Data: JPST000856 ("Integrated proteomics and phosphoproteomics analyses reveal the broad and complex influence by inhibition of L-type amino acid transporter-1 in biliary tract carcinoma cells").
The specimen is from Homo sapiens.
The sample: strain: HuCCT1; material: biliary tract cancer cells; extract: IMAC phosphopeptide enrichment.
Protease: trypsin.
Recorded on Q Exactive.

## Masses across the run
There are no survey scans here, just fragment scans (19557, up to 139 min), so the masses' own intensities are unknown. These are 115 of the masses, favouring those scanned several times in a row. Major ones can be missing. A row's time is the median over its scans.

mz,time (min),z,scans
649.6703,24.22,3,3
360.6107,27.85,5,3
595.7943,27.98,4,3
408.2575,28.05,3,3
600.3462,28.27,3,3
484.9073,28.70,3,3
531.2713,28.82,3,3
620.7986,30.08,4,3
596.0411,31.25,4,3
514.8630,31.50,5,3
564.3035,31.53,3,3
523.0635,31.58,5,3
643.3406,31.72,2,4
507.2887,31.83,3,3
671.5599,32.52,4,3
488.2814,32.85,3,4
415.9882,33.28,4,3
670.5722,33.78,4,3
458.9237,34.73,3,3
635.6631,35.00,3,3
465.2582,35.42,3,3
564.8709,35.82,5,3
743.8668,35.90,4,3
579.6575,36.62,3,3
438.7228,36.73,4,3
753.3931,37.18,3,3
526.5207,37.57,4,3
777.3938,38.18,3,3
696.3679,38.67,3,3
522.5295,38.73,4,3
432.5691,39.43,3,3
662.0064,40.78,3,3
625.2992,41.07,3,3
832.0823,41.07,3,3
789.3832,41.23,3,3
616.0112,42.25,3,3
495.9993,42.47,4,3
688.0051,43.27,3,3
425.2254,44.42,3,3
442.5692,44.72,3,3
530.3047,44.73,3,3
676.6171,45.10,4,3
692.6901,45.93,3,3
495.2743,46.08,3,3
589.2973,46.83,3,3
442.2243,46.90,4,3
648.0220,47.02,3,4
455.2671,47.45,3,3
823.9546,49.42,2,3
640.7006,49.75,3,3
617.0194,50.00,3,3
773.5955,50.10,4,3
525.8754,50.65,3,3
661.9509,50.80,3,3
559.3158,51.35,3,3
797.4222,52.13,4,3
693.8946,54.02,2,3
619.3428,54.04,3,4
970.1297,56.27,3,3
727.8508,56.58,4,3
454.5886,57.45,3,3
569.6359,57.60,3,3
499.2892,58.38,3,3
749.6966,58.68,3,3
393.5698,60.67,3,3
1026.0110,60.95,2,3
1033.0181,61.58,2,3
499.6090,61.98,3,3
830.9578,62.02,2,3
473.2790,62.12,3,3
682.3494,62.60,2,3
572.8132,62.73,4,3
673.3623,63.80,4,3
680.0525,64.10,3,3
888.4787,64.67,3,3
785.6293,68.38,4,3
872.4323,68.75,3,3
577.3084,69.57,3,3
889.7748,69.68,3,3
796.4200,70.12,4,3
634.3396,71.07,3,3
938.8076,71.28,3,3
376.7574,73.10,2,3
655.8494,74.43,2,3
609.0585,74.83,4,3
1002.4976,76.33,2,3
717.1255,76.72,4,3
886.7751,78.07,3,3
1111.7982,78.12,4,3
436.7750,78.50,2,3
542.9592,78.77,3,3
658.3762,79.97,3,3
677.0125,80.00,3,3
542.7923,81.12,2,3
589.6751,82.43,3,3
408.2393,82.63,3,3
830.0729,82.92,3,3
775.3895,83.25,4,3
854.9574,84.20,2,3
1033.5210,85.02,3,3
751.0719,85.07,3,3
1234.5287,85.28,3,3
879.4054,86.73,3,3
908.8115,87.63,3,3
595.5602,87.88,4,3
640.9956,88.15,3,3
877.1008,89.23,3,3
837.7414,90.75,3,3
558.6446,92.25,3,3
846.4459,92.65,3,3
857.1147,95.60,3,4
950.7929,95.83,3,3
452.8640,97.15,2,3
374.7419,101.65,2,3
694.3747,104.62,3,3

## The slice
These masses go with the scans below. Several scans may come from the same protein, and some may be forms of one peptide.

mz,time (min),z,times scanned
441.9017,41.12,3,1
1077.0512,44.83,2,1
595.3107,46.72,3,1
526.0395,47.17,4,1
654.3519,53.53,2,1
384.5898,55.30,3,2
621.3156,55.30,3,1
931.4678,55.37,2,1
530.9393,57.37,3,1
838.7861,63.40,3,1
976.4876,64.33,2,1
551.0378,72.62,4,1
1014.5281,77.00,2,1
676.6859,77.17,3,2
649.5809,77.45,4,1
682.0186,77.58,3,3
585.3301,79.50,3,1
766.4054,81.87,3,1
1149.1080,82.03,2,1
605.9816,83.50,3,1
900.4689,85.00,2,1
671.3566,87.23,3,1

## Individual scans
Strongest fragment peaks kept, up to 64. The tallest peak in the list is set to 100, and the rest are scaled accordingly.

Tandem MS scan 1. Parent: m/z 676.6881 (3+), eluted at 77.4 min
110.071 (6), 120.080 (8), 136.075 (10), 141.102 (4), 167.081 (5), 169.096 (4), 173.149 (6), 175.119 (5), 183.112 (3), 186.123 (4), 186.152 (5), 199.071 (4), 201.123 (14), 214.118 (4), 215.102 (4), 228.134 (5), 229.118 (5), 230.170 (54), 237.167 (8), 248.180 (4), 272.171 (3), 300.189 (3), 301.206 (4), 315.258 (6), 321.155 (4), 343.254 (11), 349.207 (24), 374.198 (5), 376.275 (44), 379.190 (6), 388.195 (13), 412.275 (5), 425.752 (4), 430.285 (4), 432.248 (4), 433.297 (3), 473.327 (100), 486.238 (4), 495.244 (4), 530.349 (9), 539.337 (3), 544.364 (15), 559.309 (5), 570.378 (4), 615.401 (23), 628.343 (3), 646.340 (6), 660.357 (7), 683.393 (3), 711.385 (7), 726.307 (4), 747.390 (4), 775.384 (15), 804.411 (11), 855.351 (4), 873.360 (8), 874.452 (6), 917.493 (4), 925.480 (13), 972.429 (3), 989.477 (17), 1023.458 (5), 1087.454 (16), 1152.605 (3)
Assignments:
int AP-CO	141.102
int AP	169.096
int NV-CO	186.123
int EV-CO	201.123
int NV	214.118
int VD	215.102
int LN	228.134
int EV	229.118
whole tag	230.170
y2^2	237.167
a1	315.258
b1	343.254
y1	376.275
b2-H3PO4	412.275
y2	473.327
y3	544.364
b3-H3PO4	559.309
y4	615.401
b4-H3PO4	646.340
b4-H2O	726.307
b5-H3PO4	775.384
b5-H2O	855.351
b5	873.360
b6-H3PO4	874.452
b6	972.429
b7-H3PO4	989.477
b7-CH4SO	1023.458
b7	1087.454
Candidate: (tmt)-IS(ph)M(ox)SEVDLNVAAPK(tmt)
ID confidence: 0.70
Not ruled out: (tmt)-ISM(ox)S(ph)EVDLNVAAPK(tmt) - 0.25
Positional isomers that this scan does not fully resolve.
Protein: Neuroblast differentiation-associated protein AHNAK (AHNAK, Q09666)

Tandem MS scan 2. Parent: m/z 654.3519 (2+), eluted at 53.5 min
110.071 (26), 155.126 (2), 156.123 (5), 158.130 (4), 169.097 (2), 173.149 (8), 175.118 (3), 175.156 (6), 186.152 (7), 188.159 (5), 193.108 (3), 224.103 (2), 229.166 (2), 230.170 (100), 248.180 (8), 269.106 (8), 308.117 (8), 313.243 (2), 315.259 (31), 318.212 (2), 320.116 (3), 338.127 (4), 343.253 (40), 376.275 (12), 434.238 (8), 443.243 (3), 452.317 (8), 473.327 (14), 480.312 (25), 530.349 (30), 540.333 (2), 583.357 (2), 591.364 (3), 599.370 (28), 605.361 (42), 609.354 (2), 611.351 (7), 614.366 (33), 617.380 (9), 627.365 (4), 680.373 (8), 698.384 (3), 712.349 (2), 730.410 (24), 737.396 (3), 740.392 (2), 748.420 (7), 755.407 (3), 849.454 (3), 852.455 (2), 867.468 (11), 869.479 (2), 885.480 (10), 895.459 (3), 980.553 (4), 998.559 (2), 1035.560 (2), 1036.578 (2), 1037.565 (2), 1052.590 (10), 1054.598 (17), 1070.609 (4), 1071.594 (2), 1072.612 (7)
Assignments:
immonium H	110.071
whole tag	230.170
int HM	269.106
a1	315.259
b1	343.253
y1	376.275
y6-H3PO4^2	434.238
a2	452.317
y2	473.327
b2	480.312
y3	530.349
a3	583.357
y4-H3PO4	599.370
prec-H3PO4^2	605.361
b3	611.351
b4-H3PO4	680.373
y5-H3PO4	730.410
b5-H3PO4	737.396
y6-H3PO4	867.468
Candidate: (tmt)-IHMS(ph)GPK(tmt)
ID confidence: 0.99
Not ruled out: none found
Protein: Neuroblast differentiation-associated protein AHNAK (AHNAK, Q09666)

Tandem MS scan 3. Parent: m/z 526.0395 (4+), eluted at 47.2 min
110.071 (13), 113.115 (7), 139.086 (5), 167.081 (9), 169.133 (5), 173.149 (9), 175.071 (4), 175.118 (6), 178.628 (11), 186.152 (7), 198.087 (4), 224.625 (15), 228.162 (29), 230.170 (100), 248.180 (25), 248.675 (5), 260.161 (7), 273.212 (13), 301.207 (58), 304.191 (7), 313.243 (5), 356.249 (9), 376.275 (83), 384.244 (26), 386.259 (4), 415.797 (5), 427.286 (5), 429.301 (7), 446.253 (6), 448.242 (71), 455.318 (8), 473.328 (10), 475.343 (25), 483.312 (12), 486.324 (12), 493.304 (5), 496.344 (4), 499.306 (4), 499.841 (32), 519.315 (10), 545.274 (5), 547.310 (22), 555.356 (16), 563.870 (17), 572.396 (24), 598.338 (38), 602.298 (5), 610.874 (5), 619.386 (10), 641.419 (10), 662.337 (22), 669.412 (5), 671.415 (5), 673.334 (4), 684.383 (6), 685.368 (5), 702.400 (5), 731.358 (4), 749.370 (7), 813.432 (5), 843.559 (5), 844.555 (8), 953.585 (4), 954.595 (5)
Assignments:
whole tag	230.170
a1	273.212
b1	301.207
y1	376.275
b2-CH4SO	384.244
b2	448.242
y2	475.343
b3-CH4SO	483.312
int QK(tmt)	486.324
y5-H3PO4^2	499.841
a3	519.315
b3	547.310
y6-H3PO4^2	563.870
y3	572.396
b4-CH4SO	598.338
y4-H3PO4	641.419
b4	662.337
y8-H3PO4^2	671.415
b5-CH4SO	685.368
b5-H2O	731.358
b5	749.370
b6-CH4SO	813.432
Candidate: (tmt)-AM(ox)VDSQQK(tmt)S(ph)PVK(tmt)
ID confidence: 0.99
Not ruled out: none found
Protein: Dystonin (DST, Q03001)

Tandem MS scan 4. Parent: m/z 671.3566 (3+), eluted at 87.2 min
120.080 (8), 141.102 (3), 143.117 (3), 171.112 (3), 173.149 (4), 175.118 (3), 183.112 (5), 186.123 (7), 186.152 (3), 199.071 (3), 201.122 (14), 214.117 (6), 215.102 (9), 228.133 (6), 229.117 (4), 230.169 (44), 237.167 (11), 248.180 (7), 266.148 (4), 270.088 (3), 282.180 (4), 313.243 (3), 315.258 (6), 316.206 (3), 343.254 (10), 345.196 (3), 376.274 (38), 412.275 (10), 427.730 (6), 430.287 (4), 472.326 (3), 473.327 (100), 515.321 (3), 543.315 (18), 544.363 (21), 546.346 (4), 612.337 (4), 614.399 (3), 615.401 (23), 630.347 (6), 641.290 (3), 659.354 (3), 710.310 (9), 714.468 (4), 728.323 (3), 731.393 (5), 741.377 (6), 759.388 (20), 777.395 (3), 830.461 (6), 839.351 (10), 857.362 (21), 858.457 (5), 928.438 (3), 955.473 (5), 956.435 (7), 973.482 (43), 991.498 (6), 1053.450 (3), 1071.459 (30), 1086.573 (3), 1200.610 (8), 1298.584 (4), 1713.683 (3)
Assignments:
int VA-CO	143.117
int VA	171.112
int NV-CO	186.123
int EV-CO	201.122
int NV	214.117
int VD	215.102
int LN	228.133
int EV	229.117
whole tag	230.169
y2^2	237.167
a1	315.258
b1	343.254
y1	376.274
b2-H3PO4	412.275
y2	473.327
b3-H3PO4	543.315
y3	544.363
y4	615.401
b4-H3PO4	630.347
b3	641.290
b4-H2O	710.310
y5	714.468
b4	728.323
b5-H3PO4	759.388
b5-H2O	839.351
b5	857.362
b6-H3PO4	858.457
a6	928.438
b6	956.435
b7-H3PO4	973.482
b7-H2O	1053.450
b7	1071.459
b8-H3PO4	1086.573
b9-H3PO4	1200.610
b9	1298.584
Candidate: (tmt)-IS(ph)MSEVDLNVAAPK(tmt)
ID confidence: 0.99
Not ruled out: none found
Protein: Neuroblast differentiation-associated protein AHNAK (AHNAK, Q09666)

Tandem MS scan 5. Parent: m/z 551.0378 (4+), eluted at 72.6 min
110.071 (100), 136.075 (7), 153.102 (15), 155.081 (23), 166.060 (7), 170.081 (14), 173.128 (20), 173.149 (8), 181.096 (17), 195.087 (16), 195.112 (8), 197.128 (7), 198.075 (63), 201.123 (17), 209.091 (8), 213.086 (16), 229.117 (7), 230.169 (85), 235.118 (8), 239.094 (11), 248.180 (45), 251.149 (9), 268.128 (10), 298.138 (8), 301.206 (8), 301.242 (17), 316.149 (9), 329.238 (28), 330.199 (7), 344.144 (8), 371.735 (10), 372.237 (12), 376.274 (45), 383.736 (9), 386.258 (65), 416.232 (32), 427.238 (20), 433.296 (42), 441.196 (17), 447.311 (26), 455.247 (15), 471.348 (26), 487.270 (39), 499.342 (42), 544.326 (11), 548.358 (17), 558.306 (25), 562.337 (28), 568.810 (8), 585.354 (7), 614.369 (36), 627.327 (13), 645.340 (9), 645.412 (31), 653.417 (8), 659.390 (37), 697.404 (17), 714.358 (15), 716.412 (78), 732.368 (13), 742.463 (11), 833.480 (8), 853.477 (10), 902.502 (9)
Assignments:
immonium H	110.071
int GP	155.081
int HG	195.087
int ID-CO	201.123
int PD	213.086
int ID	229.117
whole tag	230.169
int IH	251.149
a1	301.242
b1	329.238
y4^2	330.199
int DID	344.144
y1	376.274
b2	386.258
y6^2	427.238
y2	433.296
int PDID	441.196
a3	471.348
b3	499.342
y3-H2O	544.326
y3	562.337
b4	614.369
y4	659.390
b5-H3PO4	697.404
y5	716.412
y6	853.477
Candidate: (tmt)-VGIDT(ph)PDIDIHGPEGK(tmt)
ID confidence: 0.99
Not ruled out: none found
Protein: Neuroblast differentiation-associated protein AHNAK (AHNAK, Q09666)

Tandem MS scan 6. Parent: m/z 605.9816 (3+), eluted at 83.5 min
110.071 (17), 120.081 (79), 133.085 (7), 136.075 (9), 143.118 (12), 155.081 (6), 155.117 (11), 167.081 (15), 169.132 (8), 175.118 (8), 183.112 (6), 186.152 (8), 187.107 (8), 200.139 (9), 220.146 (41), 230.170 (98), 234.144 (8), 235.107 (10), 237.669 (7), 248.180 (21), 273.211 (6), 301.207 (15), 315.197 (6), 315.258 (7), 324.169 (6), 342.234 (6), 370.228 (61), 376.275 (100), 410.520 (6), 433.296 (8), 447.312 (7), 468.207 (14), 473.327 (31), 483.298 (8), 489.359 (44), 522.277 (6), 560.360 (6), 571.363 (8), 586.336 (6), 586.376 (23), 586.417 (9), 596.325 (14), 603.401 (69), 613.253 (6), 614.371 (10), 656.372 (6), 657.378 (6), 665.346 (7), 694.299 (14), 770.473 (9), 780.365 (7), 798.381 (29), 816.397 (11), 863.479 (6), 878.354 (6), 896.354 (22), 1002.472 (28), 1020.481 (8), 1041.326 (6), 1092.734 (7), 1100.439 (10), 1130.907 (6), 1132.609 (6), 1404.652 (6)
Assignments:
immonium F	120.081
whole tag	230.170
a1	273.211
b1	301.207
b2-H3PO4	370.228
y1	376.275
b2	468.207
y2	489.359
y3-NH3	586.376
b4-H3PO4	596.325
y3	603.401
b4	694.299
b6-H3PO4	798.381
b6-H2O	878.354
b6	896.354
b8-H3PO4	1002.472
b8	1100.439
Candidate: (tmt)-AS(ph)PESDFGINLK(tmt)
ID confidence: 0.99
Not ruled out: none found
Protein: Neuroblast differentiation-associated protein AHNAK (AHNAK, Q09666)

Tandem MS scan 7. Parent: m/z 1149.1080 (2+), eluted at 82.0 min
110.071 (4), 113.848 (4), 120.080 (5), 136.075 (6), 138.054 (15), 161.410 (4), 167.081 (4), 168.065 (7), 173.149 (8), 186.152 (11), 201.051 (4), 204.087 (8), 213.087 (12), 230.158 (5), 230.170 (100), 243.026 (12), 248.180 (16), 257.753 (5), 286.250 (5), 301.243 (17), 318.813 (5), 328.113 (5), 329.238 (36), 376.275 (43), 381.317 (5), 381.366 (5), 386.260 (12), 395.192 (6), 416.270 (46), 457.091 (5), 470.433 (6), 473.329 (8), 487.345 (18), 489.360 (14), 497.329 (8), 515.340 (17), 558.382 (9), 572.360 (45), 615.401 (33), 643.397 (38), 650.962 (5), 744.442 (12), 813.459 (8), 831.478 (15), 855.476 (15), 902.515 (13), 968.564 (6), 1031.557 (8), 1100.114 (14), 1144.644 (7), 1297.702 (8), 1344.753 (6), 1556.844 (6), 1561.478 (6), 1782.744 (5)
Assignments:
int PD	213.087
whole tag	230.170
a1	301.243
b1	329.238
y1	376.275
b2	416.270
a3	487.345
y2	489.360
b3-H2O	497.329
b3	515.340
y3-H3PO4	558.382
b4	572.360
y4-H3PO4	615.401
b5	643.397
y5-H3PO4	744.442
y6-H3PO4	831.478
b7	855.476
y7-H3PO4	902.515
b8	968.564
y8-H3PO4	1031.557
prec-H3PO4^2	1100.114
y9-H3PO4	1144.644
y11-H3PO4	1344.753
y13-H3PO4	1556.844
Candidate: (tmt)-VSVGAPDLSLEASEGS(ph)IK(tmt)
ID confidence: 0.98
Not ruled out: none found
Protein: Neuroblast differentiation-associated protein AHNAK (AHNAK, Q09666)

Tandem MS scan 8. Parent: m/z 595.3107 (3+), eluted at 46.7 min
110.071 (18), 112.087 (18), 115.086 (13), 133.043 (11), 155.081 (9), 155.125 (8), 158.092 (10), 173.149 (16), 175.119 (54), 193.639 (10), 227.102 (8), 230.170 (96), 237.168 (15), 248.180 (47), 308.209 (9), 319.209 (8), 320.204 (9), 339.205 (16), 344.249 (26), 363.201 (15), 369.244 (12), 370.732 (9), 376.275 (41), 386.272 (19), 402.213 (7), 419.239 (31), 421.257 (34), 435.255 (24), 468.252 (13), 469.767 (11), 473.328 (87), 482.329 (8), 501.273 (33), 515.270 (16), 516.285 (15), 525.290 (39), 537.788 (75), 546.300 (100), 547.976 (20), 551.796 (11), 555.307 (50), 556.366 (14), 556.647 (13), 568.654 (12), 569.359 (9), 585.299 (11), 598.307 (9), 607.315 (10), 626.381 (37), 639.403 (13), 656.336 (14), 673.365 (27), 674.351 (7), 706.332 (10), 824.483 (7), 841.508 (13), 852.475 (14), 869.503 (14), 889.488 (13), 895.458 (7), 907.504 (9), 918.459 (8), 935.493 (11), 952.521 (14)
Assignments:
immonium R-NH3	112.087
immonium C(cam)	133.043
b1^2	193.639
whole tag	230.170
y2^2	237.168
b5^2	370.732
y1	376.275
b1	386.272
b6^2	435.255
y2	473.328
b2-NH3	482.329
b7^2	515.270
y3-H3PO4	556.366
b3-NH3	569.359
b9-H3PO4^2	607.315
b4-NH3	626.381
a6	841.508
b6-NH3	852.475
b6	869.503
Candidate: (tmt)-RISGPEC(cam)TT(ph)PK(tmt)
ID confidence: 0.95
Not ruled out: none found
Protein: Transcription initiation factor TFIID subunit 3 (TAF3, Q5VWG9)

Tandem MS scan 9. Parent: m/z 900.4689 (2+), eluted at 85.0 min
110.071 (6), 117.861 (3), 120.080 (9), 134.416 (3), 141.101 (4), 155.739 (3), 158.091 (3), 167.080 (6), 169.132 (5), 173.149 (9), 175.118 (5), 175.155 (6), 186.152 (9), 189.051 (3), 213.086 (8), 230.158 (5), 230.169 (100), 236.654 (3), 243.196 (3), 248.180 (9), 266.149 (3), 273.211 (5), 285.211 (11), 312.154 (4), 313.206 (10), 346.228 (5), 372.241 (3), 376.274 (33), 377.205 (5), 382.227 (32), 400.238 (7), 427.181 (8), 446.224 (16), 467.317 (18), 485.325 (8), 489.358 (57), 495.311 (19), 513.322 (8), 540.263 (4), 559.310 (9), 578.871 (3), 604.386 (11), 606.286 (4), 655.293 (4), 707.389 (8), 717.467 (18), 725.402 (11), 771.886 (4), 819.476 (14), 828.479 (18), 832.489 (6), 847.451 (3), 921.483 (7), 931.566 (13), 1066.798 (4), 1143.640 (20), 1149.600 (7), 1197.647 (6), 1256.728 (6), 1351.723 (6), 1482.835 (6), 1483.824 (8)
Assignments:
whole tag	230.169
int PDV	312.154
y1	376.274
b1	377.205
int PDVD	427.181
b2-H3PO4	446.224
y2	489.358
int PDVDL	540.263
b3-H3PO4	559.310
y3	604.386
int PDVDLD	655.293
y4	717.467
y5	832.489
y6	931.566
y8	1143.640
y9	1256.728
Candidate: (tmt)-M(ox)S(ph)LPDVDLDLK(tmt)
ID confidence: 0.99
Not ruled out: none found
Protein: Neuroblast differentiation-associated protein AHNAK (AHNAK, Q09666)

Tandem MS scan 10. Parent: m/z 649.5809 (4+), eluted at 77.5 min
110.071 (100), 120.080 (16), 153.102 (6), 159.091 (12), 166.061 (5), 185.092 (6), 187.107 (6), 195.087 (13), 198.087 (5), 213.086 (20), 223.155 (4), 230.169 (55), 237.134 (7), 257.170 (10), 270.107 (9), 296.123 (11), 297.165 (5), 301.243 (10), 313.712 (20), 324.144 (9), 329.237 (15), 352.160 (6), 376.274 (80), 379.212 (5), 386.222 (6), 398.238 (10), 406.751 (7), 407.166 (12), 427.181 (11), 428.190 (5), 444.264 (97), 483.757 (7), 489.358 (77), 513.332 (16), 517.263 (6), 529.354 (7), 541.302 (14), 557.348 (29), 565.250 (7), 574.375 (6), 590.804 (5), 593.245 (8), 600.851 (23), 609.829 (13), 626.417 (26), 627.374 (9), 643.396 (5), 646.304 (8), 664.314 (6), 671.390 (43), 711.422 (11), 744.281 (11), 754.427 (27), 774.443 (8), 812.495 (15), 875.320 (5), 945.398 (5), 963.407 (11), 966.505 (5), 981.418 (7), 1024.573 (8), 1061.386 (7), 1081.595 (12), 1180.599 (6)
Assignments:
immonium H	110.071
immonium W	159.091
int PD-CO	185.092
int HG	195.087
int PD	213.086
whole tag	230.169
int VH	237.134
int GPD	270.107
a1	301.243
y3^2	313.712
int WH	324.144
b1	329.237
int DVH	352.160
y1	376.274
y4-NH3^2	398.238
y4^2	406.751
int HGPD	407.166
int PDVD	427.181
b2	444.264
y2	489.358
a3	529.354
y7^2	541.302
b3	557.348
y8^2	609.829
y3	626.417
a4	643.396
b4	671.390
b5-H3PO4	754.427
y4	812.495
b7-H3PO4	966.505
y6	1024.573
y7	1081.595
b9-H3PO4	1180.599
Candidate: (tmt)-VDINT(ph)PDVDVHGPDWHLK(tmt)
ID confidence: 0.99
Not ruled out: none found
Protein: Neuroblast differentiation-associated protein AHNAK (AHNAK, Q09666)

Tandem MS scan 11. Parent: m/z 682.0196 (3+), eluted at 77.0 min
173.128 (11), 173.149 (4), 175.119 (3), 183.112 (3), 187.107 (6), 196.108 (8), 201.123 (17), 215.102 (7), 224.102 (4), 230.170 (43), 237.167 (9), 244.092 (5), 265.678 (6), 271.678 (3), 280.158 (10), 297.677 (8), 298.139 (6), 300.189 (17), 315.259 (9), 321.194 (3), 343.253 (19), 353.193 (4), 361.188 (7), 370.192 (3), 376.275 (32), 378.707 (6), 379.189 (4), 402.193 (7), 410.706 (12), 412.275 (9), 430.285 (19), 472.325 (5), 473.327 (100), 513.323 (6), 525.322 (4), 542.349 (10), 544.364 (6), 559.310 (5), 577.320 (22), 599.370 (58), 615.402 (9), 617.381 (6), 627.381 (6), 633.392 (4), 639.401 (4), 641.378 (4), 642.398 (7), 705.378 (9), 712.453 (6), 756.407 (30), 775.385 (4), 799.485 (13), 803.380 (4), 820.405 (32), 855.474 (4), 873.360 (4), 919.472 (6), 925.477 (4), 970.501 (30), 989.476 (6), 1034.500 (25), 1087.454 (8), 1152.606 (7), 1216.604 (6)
Assignments:
int LS-CO	173.128
int LS-H2O	183.112
int DV-CO	187.107
int LS	201.123
int DV	215.102
whole tag	230.170
y2^2	237.167
int QD	244.092
y3-H3PO4^2	271.678
y4-H3PO4^2	300.189
a1	315.259
b1	343.253
y1	376.275
b2-H2O	412.275
b2	430.285
y2	473.327
b3-CH4SO	513.323
y3-H3PO4	542.349
b3-H2O	559.310
b3	577.320
y4-H3PO4	599.370
b4-CH4SO	641.378
b4	705.378
y5-H3PO4	712.453
b5-CH4SO	756.407
y6-H3PO4	799.485
b5-NH3	803.380
b5	820.405
b6-CH4SO	855.474
b6	919.472
b7-CH4SO	970.501
b7	1034.500
b9-H2O	1216.604
Candidate: (tmt)-ISM(ox)QDVDLSLGS(ph)PK(tmt)
ID confidence: 0.99
Not ruled out: none found
Protein: Neuroblast differentiation-associated protein AHNAK (AHNAK, Q09666)

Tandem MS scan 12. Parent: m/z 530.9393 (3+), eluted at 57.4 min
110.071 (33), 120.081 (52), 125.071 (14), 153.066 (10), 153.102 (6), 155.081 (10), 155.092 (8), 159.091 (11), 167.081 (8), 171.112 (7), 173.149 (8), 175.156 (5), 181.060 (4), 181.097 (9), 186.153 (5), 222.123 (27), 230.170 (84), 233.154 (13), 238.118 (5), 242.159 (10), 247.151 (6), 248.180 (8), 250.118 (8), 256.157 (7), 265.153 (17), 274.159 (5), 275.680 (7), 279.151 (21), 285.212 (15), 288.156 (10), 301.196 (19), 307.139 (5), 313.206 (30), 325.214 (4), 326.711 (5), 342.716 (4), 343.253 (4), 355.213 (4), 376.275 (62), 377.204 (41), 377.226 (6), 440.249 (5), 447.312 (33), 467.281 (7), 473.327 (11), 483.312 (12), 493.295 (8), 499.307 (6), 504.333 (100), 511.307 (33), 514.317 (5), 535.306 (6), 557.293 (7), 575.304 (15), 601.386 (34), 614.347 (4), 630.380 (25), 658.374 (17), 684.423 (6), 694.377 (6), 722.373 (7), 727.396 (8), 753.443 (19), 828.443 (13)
Assignments:
immonium F	120.081
whole tag	230.170
y4^2	301.196
y5-H3PO4^2	342.716
y1	376.275
b1	377.204
y2	447.312
y3	504.333
b3-CH4SO	511.307
b3-H2O	557.293
b3	575.304
y4	601.386
b4-CH4SO	658.374
y5-H3PO4	684.423
a4	694.377
b4	722.373
Candidate: (tmt)-M(ox)PTFST(ph)PGAK(tmt)
ID confidence: 0.90
Not ruled out: (tmt)-M(ox)PTFS(ph)TPGAK(tmt) - 0.10
Positional isomers that this scan does not fully resolve.
Protein: Neuroblast differentiation-associated protein AHNAK (AHNAK, Q09666)

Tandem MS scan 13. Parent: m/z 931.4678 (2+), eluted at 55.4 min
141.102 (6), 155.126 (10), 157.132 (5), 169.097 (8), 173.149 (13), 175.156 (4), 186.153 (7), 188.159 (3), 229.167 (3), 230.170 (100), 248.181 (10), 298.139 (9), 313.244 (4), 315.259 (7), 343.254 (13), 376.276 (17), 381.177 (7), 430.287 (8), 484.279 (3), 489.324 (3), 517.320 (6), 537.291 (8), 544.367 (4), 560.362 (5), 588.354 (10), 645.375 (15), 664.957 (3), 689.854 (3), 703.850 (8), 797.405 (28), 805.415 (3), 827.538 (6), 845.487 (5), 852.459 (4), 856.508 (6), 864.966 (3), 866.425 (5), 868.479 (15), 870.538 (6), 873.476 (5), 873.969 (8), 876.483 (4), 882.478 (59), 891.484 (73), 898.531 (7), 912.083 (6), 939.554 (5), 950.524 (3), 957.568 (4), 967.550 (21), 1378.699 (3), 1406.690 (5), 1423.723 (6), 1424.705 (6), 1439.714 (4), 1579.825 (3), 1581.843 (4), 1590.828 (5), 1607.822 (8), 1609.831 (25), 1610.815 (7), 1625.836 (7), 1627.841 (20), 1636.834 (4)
Assignments:
whole tag	230.170
a1	315.259
b1	343.254
y1	376.276
b2	430.287
b8-H3PO4^2	484.279
a3	489.324
b3	517.320
a4	560.362
b4	588.354
b5	645.375
a7	870.538
b7	898.531
b8-H3PO4	967.550
Candidate: (tmt)-LSSAGPRS(ph)PYC(cam)K(tmt) isolated at M+1
ID confidence: 0.80
Not ruled out: none found
Protein: ATPase family AAA domain-containing protein 2 (ATAD2, Q6PL18), if the peptide is right

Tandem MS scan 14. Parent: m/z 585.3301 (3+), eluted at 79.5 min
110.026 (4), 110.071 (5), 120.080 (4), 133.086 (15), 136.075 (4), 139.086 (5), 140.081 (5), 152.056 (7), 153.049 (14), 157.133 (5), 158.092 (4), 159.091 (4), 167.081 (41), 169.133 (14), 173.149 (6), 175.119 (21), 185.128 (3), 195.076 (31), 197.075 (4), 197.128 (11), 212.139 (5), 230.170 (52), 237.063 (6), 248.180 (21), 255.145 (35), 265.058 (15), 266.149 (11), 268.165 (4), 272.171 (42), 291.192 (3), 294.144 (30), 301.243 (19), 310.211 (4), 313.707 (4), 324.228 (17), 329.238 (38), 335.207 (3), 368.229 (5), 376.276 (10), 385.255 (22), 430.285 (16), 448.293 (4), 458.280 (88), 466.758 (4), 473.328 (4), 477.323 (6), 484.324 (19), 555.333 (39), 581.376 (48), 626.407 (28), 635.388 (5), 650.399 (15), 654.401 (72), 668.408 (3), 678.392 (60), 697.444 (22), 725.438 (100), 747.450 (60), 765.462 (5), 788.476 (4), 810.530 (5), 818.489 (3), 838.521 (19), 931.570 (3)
Assignments:
int AL-CO	157.133
y1-NH3	158.092
int PV-CO	169.133
y1	175.119
int AL	185.128
int PV	197.128
whole tag	230.170
int PS(ph)-CO	237.063
y2-NH3	255.145
int PS(ph)	265.058
int PVA	268.165
y2	272.171
y5^2	291.192
a1	301.243
int PVI	310.211
b1	329.238
y3-NH3	368.229
y3	385.255
a2	430.285
b2	458.280
y4	484.324
b3	555.333
y5	581.376
a4	626.407
y6-H3PO4	650.399
b4	654.401
a5	697.444
b5	725.438
y7-H3PO4	747.450
a6	810.530
y8-H3PO4	818.489
b6	838.521
y9-H3PO4	931.570
Candidate: (tmt)-VEPVALAPS(ph)PVIPR
ID confidence: 0.99
Not ruled out: none found
Protein: Transcription initiation factor TFIID subunit 3 (TAF3, Q5VWG9)

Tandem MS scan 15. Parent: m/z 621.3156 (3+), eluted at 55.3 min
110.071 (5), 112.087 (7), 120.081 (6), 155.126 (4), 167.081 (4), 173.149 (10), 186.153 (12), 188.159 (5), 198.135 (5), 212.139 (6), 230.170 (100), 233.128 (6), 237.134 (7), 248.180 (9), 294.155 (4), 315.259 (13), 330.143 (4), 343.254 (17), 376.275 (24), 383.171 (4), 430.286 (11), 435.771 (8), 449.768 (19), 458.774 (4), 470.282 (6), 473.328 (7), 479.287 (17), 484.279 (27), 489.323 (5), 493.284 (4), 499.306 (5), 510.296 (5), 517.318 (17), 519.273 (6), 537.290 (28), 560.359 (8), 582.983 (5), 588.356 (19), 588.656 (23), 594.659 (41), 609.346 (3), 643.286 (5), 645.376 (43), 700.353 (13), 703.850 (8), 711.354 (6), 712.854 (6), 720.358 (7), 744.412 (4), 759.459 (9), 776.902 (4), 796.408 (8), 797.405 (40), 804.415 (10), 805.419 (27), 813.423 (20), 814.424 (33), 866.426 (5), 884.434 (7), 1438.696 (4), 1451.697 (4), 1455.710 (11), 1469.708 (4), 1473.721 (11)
Assignments:
immonium R-NH3	112.087
whole tag	230.170
a1	315.259
b1	343.254
y1	376.275
b2	430.286
b7^2	449.768
b8-H3PO4^2	484.279
a3	489.323
b3-H2O	499.306
b3	517.318
a4	560.359
b4	588.356
b5	645.376
Candidate: (tmt)-LSSAGPRS(ph)PYC(cam)K(tmt) isolated at M+1
ID confidence: 0.85
Not ruled out: (tmt)-LSSAGPRSPY(ph)C(cam)K(tmt) isolated at M+1 - 0.05
Positional isomers that this scan does not fully resolve.
Protein: ATPase family AAA domain-containing protein 2 (ATAD2, Q6PL18)

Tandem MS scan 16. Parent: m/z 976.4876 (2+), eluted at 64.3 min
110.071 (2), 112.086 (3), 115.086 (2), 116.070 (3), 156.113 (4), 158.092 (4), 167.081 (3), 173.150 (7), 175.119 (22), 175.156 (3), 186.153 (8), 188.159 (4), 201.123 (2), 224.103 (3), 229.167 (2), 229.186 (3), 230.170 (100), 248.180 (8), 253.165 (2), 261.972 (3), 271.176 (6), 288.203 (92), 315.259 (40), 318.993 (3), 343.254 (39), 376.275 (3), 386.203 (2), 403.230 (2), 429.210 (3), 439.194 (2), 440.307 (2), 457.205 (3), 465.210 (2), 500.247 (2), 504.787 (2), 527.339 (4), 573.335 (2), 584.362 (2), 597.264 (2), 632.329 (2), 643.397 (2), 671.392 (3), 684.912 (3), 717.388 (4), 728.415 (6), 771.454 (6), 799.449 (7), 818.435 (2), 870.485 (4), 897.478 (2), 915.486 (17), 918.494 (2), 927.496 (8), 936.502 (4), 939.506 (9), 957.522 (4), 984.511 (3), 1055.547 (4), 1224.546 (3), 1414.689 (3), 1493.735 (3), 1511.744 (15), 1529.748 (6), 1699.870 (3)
Assignments:
immonium R-NH3	112.086
y1-NH3	158.092
y1	175.119
whole tag	230.170
y2-NH3	271.176
y2	288.203
a1	315.259
b1	343.254
y3-NH3	386.203
y3	403.230
b2	440.307
int PSGSGA	457.205
b3	527.339
y5	573.335
b4	584.362
a5	643.397
b5	671.392
y7	717.388
b6	728.415
a7	771.454
b7	799.449
y8	818.435
b8	870.485
y9-H2O	897.478
y9	915.486
prec-H3PO4^2	927.496
b9-H3PO4	939.506
y10-H3PO4	984.511
y11-H3PO4	1055.547
y16-H3PO4	1414.689
y17-H3PO4	1511.744
Candidate: (tmt)-LPSGSGAAS(ph)PTGSAVDIR
ID confidence: 0.99
Not ruled out: none found
Protein: Neuroblast differentiation-associated protein AHNAK (AHNAK, Q09666)

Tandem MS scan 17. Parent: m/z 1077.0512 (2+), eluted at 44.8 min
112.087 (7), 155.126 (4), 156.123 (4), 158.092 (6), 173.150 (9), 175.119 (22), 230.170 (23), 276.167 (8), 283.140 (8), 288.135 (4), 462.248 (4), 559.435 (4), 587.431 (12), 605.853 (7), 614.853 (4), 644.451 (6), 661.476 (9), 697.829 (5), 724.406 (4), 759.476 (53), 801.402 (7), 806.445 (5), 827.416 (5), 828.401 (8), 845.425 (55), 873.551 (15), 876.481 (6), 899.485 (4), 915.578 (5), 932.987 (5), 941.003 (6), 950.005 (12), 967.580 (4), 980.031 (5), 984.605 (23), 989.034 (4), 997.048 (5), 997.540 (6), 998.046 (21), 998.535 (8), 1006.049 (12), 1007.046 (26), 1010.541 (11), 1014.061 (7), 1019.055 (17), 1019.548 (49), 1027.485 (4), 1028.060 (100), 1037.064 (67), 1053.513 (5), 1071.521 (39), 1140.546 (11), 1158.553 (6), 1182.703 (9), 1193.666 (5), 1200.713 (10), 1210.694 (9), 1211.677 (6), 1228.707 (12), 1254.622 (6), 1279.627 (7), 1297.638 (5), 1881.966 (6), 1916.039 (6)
Assignments:
immonium R-NH3	112.087
y1-NH3	158.092
y1	175.119
whole tag	230.170
y2	276.167
int PGQ	283.140
int TW	288.135
y3	462.248
a1	559.435
b1	587.431
b7-H3PO4^2	605.853
b2	644.451
b3	759.476
y7-H2O	827.416
y7-NH3	828.401
y7	845.425
b4	915.578
b13-H3PO4^2	941.003
b5-H3PO4	984.605
prec-H3PO4^2	1028.060
y9-H2O	1053.513
y9	1071.521
y10-H3PO4	1140.546
b7-H3PO4	1210.694
Candidate: (tmt)-K(tmt)GDRS(ph)PEPGQTWTR
ID confidence: 0.99
Not ruled out: none found
Protein: Neuroblast differentiation-associated protein AHNAK (AHNAK, Q09666)

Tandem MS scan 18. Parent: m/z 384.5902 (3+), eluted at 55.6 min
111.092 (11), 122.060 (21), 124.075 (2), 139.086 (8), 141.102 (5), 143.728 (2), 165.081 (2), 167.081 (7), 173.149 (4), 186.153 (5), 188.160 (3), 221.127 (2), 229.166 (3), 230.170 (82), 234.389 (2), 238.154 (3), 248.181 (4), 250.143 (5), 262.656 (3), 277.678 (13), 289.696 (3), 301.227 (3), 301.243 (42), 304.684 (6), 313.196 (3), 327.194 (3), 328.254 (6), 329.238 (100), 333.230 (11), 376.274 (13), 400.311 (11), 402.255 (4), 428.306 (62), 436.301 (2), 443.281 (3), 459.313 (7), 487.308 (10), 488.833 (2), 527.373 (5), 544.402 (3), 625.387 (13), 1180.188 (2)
Assignments: none made
Candidate: none found

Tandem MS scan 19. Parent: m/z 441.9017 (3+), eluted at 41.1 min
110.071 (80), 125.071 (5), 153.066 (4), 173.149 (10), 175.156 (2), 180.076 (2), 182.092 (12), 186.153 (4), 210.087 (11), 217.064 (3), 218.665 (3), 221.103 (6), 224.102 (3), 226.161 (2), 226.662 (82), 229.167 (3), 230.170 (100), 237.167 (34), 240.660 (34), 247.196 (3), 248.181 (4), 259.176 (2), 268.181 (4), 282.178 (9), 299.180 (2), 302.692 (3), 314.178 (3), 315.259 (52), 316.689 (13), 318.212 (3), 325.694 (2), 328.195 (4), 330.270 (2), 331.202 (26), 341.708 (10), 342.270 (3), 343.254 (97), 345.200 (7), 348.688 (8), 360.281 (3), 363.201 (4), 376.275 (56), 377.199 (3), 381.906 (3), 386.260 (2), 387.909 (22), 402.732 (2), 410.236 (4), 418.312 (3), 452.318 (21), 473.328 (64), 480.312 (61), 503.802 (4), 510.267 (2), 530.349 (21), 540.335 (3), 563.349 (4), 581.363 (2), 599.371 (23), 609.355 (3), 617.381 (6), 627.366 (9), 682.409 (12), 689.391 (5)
Against scan 2, the neutral mass is about 15.99 Da heavier. The peaks in common include scan 2's b1, b2, y1, y2 and y3.
Assignments:
immonium H	110.071
whole tag	230.170
y2^2	237.167
b2^2	240.660
b3^2	314.178
a1	315.259
b1	343.254
b4-H3PO4^2	348.688
y1	376.275
b5-H3PO4^2	377.199
a2	452.318
y2	473.328
b2	480.312
y3	530.349
b3-CH4SO	563.349
y4-H3PO4	599.371
Candidate: (tmt)-IHM(ox)S(ph)GPK(tmt)
ID confidence: 0.99
Not ruled out: none found
Protein: Neuroblast differentiation-associated protein AHNAK (AHNAK, Q09666)

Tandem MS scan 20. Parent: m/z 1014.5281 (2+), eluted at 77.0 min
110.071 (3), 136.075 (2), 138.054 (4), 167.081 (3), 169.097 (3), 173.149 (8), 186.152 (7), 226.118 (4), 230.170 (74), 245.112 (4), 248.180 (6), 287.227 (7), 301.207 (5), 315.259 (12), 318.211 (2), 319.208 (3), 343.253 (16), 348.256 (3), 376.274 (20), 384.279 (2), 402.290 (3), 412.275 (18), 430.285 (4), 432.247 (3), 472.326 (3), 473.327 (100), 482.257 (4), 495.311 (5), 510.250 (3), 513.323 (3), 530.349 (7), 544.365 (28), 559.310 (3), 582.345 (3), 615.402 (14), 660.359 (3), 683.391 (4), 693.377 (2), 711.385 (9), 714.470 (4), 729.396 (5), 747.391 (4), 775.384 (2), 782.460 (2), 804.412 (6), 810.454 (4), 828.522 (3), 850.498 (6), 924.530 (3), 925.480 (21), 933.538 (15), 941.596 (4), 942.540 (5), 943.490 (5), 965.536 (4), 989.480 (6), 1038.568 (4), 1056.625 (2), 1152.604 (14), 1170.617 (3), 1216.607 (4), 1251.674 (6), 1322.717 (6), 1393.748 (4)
Compared with scan 4, this peptide measures about 15.99 Da heavier. The peaks in common include scan 4's b1, y1, y2, y3, y4 and y5.
Assignments:
int AP	169.097
whole tag	230.170
a1	315.259
b1	343.253
y1	376.274
b2-H3PO4	412.275
y2	473.327
a2	482.257
b2	510.250
y3	544.365
b3-H3PO4	559.310
y4	615.402
y5	714.470
b5-H3PO4	775.384
y7	941.596
prec-H3PO4^2	965.536
b7-H3PO4	989.480
y8	1056.625
b9-H3PO4	1216.607
Candidate: (tmt)-IS(ph)M(ox)SEVDLNVAAPK(tmt)
ID confidence: 0.80
Not ruled out: (tmt)-ISM(ox)S(ph)EVDLNVAAPK(tmt) - 0.15
Positional isomers that this scan does not fully resolve.
Protein: Neuroblast differentiation-associated protein AHNAK (AHNAK, Q09666)

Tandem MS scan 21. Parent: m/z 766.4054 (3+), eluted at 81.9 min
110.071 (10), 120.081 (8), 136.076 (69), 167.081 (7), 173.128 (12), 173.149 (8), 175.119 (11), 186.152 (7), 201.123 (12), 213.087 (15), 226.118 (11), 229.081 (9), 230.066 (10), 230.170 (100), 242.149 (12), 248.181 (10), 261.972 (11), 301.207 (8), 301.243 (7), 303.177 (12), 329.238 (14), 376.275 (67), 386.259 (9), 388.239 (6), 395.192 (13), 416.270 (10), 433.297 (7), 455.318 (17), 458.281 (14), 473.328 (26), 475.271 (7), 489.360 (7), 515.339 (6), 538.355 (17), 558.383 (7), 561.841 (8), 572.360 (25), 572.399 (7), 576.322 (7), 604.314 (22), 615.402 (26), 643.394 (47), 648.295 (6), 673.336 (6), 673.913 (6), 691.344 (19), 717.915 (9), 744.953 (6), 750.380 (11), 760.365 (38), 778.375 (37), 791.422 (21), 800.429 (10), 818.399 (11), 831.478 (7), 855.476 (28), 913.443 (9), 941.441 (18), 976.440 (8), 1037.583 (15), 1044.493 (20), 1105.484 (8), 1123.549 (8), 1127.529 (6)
Same neutral mass as scan 7, at another charge and at about the same time. Recurring here: scan 7's b1, b2, b3, b4, b5, b7, y1 and y2.
Assignments:
int GAP	226.118
whole tag	230.170
a1	301.243
b1	329.238
y1	376.275
b2	416.270
y2	489.360
b3	515.339
y3-H3PO4	558.383
b4	572.360
y4-H3PO4	615.402
b5	643.394
y6-H3PO4	831.478
b7	855.476
b9-H2O	1037.583
Candidate: (tmt)-VSVGAPDLSLEASEGS(ph)IK(tmt)
ID confidence: 0.95
Not ruled out: none found
Protein: Neuroblast differentiation-associated protein AHNAK (AHNAK, Q09666)

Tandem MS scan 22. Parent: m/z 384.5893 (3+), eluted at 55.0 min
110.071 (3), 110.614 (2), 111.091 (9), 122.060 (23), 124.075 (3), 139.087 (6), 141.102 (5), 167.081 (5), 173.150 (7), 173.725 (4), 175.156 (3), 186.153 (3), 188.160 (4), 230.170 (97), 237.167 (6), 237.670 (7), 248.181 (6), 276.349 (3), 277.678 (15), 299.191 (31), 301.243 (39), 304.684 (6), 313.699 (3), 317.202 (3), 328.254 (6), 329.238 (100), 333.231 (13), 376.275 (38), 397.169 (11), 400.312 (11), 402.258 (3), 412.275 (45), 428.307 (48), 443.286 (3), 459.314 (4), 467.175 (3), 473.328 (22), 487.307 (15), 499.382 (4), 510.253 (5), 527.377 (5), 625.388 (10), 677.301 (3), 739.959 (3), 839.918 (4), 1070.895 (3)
Assignments:
whole tag	230.170
y2^2	237.167
a1	301.243
b1	329.238
y1	376.275
a2	400.312
b2	428.307
y2	473.328
Candidate: (tmt)-VVPGPPK(tmt)
ID confidence: 0.35
Not ruled out: none found
Protein: Microtubule-associated protein 6 (MAP6, Q96JE9) (or a close relative), if the peptide is right

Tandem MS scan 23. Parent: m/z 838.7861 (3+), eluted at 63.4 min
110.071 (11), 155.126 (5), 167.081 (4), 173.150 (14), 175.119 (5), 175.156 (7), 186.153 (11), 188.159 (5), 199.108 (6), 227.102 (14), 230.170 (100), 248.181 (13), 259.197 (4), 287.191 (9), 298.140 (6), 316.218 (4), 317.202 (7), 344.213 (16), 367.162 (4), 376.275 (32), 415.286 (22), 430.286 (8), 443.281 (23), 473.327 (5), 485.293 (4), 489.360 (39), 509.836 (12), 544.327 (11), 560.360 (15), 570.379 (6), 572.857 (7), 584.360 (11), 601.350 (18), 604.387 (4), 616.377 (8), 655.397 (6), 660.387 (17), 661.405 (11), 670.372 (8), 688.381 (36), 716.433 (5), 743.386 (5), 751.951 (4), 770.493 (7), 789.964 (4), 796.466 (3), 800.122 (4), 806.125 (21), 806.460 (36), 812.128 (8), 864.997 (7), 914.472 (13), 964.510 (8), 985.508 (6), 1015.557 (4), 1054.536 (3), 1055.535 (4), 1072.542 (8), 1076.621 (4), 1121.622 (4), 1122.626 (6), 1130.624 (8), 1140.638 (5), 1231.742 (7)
Assignments:
int PE-CO	199.108
int PE	227.102
whole tag	230.170
a1	259.197
b1	287.191
int PEA	298.140
a2	316.218
b2	344.213
y1	376.275
a3	415.286
b3	443.281
y2	489.360
y5^2	509.836
b4	544.327
y7-H3PO4^2	572.857
b5	601.350
y3	604.387
y8-H3PO4^2	616.377
a6	660.387
y4	661.405
b6-H2O	670.372
b6	688.381
y10-H3PO4^2	716.433
y18^3	743.386
y11-H3PO4^2	751.951
prec-H3PO4^3	806.125
prec-H3PO4^3 isotope	806.460
y13-H3PO4^2	864.997
b8	914.472
b17-H3PO4^2	964.510
b9	985.508
b10-H2O	1054.536
b10-H2O isotope	1055.535
b10	1072.542
y8-H3PO4	1231.742
Candidate: (tmt)-GGVTGSPEASISGS(ph)K(tmt)GDLK(tmt)
ID confidence: 0.90
Not ruled out: (tmt)-GGVTGSPEASIS(ph)GSK(tmt)GDLK(tmt) - 0.10
Positional isomers that this scan does not fully resolve.
Protein: Neuroblast differentiation-associated protein AHNAK (AHNAK, Q09666)

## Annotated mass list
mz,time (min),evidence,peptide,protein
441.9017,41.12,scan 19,(tmt)-IHM(ox)S(ph)GPK(tmt),AHNAK
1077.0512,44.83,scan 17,(tmt)-K(tmt)GDRS(ph)PEPGQTWTR,AHNAK
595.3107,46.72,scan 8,(tmt)-RISGPEC(cam)TT(ph)PK(tmt),TAF3
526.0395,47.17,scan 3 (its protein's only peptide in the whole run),(tmt)-AM(ox)VDSQQK(tmt)S(ph)PVK(tmt),DST (rests on one peptide)
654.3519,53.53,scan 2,(tmt)-IHMS(ph)GPK(tmt),AHNAK
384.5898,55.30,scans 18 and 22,(tmt)-VVPGPPK(tmt) (only a guess),"MAP6 (or a close relative), if the peptide is right"
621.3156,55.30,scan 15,(tmt)-LSSAGPRS(ph)PYC(cam)K(tmt) isolated at M+1 (site uncertain),ATAD2
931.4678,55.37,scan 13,(tmt)-LSSAGPRS(ph)PYC(cam)K(tmt) isolated at M+1 (uncertain),"ATAD2, if the peptide is right"
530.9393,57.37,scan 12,(tmt)-M(ox)PTFST(ph)PGAK(tmt) (site uncertain),AHNAK
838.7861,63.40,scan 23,(tmt)-GGVTGSPEASISGS(ph)K(tmt)GDLK(tmt) (site uncertain),AHNAK
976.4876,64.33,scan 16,(tmt)-LPSGSGAAS(ph)PTGSAVDIR,AHNAK
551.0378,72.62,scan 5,(tmt)-VGIDT(ph)PDIDIHGPEGK(tmt),AHNAK
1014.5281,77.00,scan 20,(tmt)-IS(ph)M(ox)SEVDLNVAAPK(tmt) (site uncertain),AHNAK
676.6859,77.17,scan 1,(tmt)-IS(ph)M(ox)SEVDLNVAAPK(tmt) (site uncertain),AHNAK
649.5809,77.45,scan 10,(tmt)-VDINT(ph)PDVDVHGPDWHLK(tmt),AHNAK
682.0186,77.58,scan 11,(tmt)-ISM(ox)QDVDLSLGS(ph)PK(tmt),AHNAK
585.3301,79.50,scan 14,(tmt)-VEPVALAPS(ph)PVIPR,TAF3
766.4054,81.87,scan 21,(tmt)-VSVGAPDLSLEASEGS(ph)IK(tmt),AHNAK
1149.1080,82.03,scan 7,(tmt)-VSVGAPDLSLEASEGS(ph)IK(tmt),AHNAK
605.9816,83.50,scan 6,(tmt)-AS(ph)PESDFGINLK(tmt),AHNAK
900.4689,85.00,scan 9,(tmt)-M(ox)S(ph)LPDVDLDLK(tmt),AHNAK
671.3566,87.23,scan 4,(tmt)-IS(ph)MSEVDLNVAAPK(tmt),AHNAK

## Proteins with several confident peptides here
- Scans 1, 2, 4, 5, 6, 7, 9, 10, 11, 12, 16, 17, 19, 20, 21 and 23: 12 peptides of Neuroblast differentiation-associated protein AHNAK (AHNAK, Q09666). These scans cover residues 89-102, 208-225, 500-513, 569-582, 633-642, 1067-1077, 4560-4575, 4762-4779, 5028-5034, 5385-5402, 5551-5562 and 5726-5744 of its 5890 residues.
- Scans 8 and 14: 2 peptides of Transcription initiation factor TFIID subunit 3 (TAF3, Q5VWG9). These scans cover residues 425-435 and 747-760 of its 929 residues.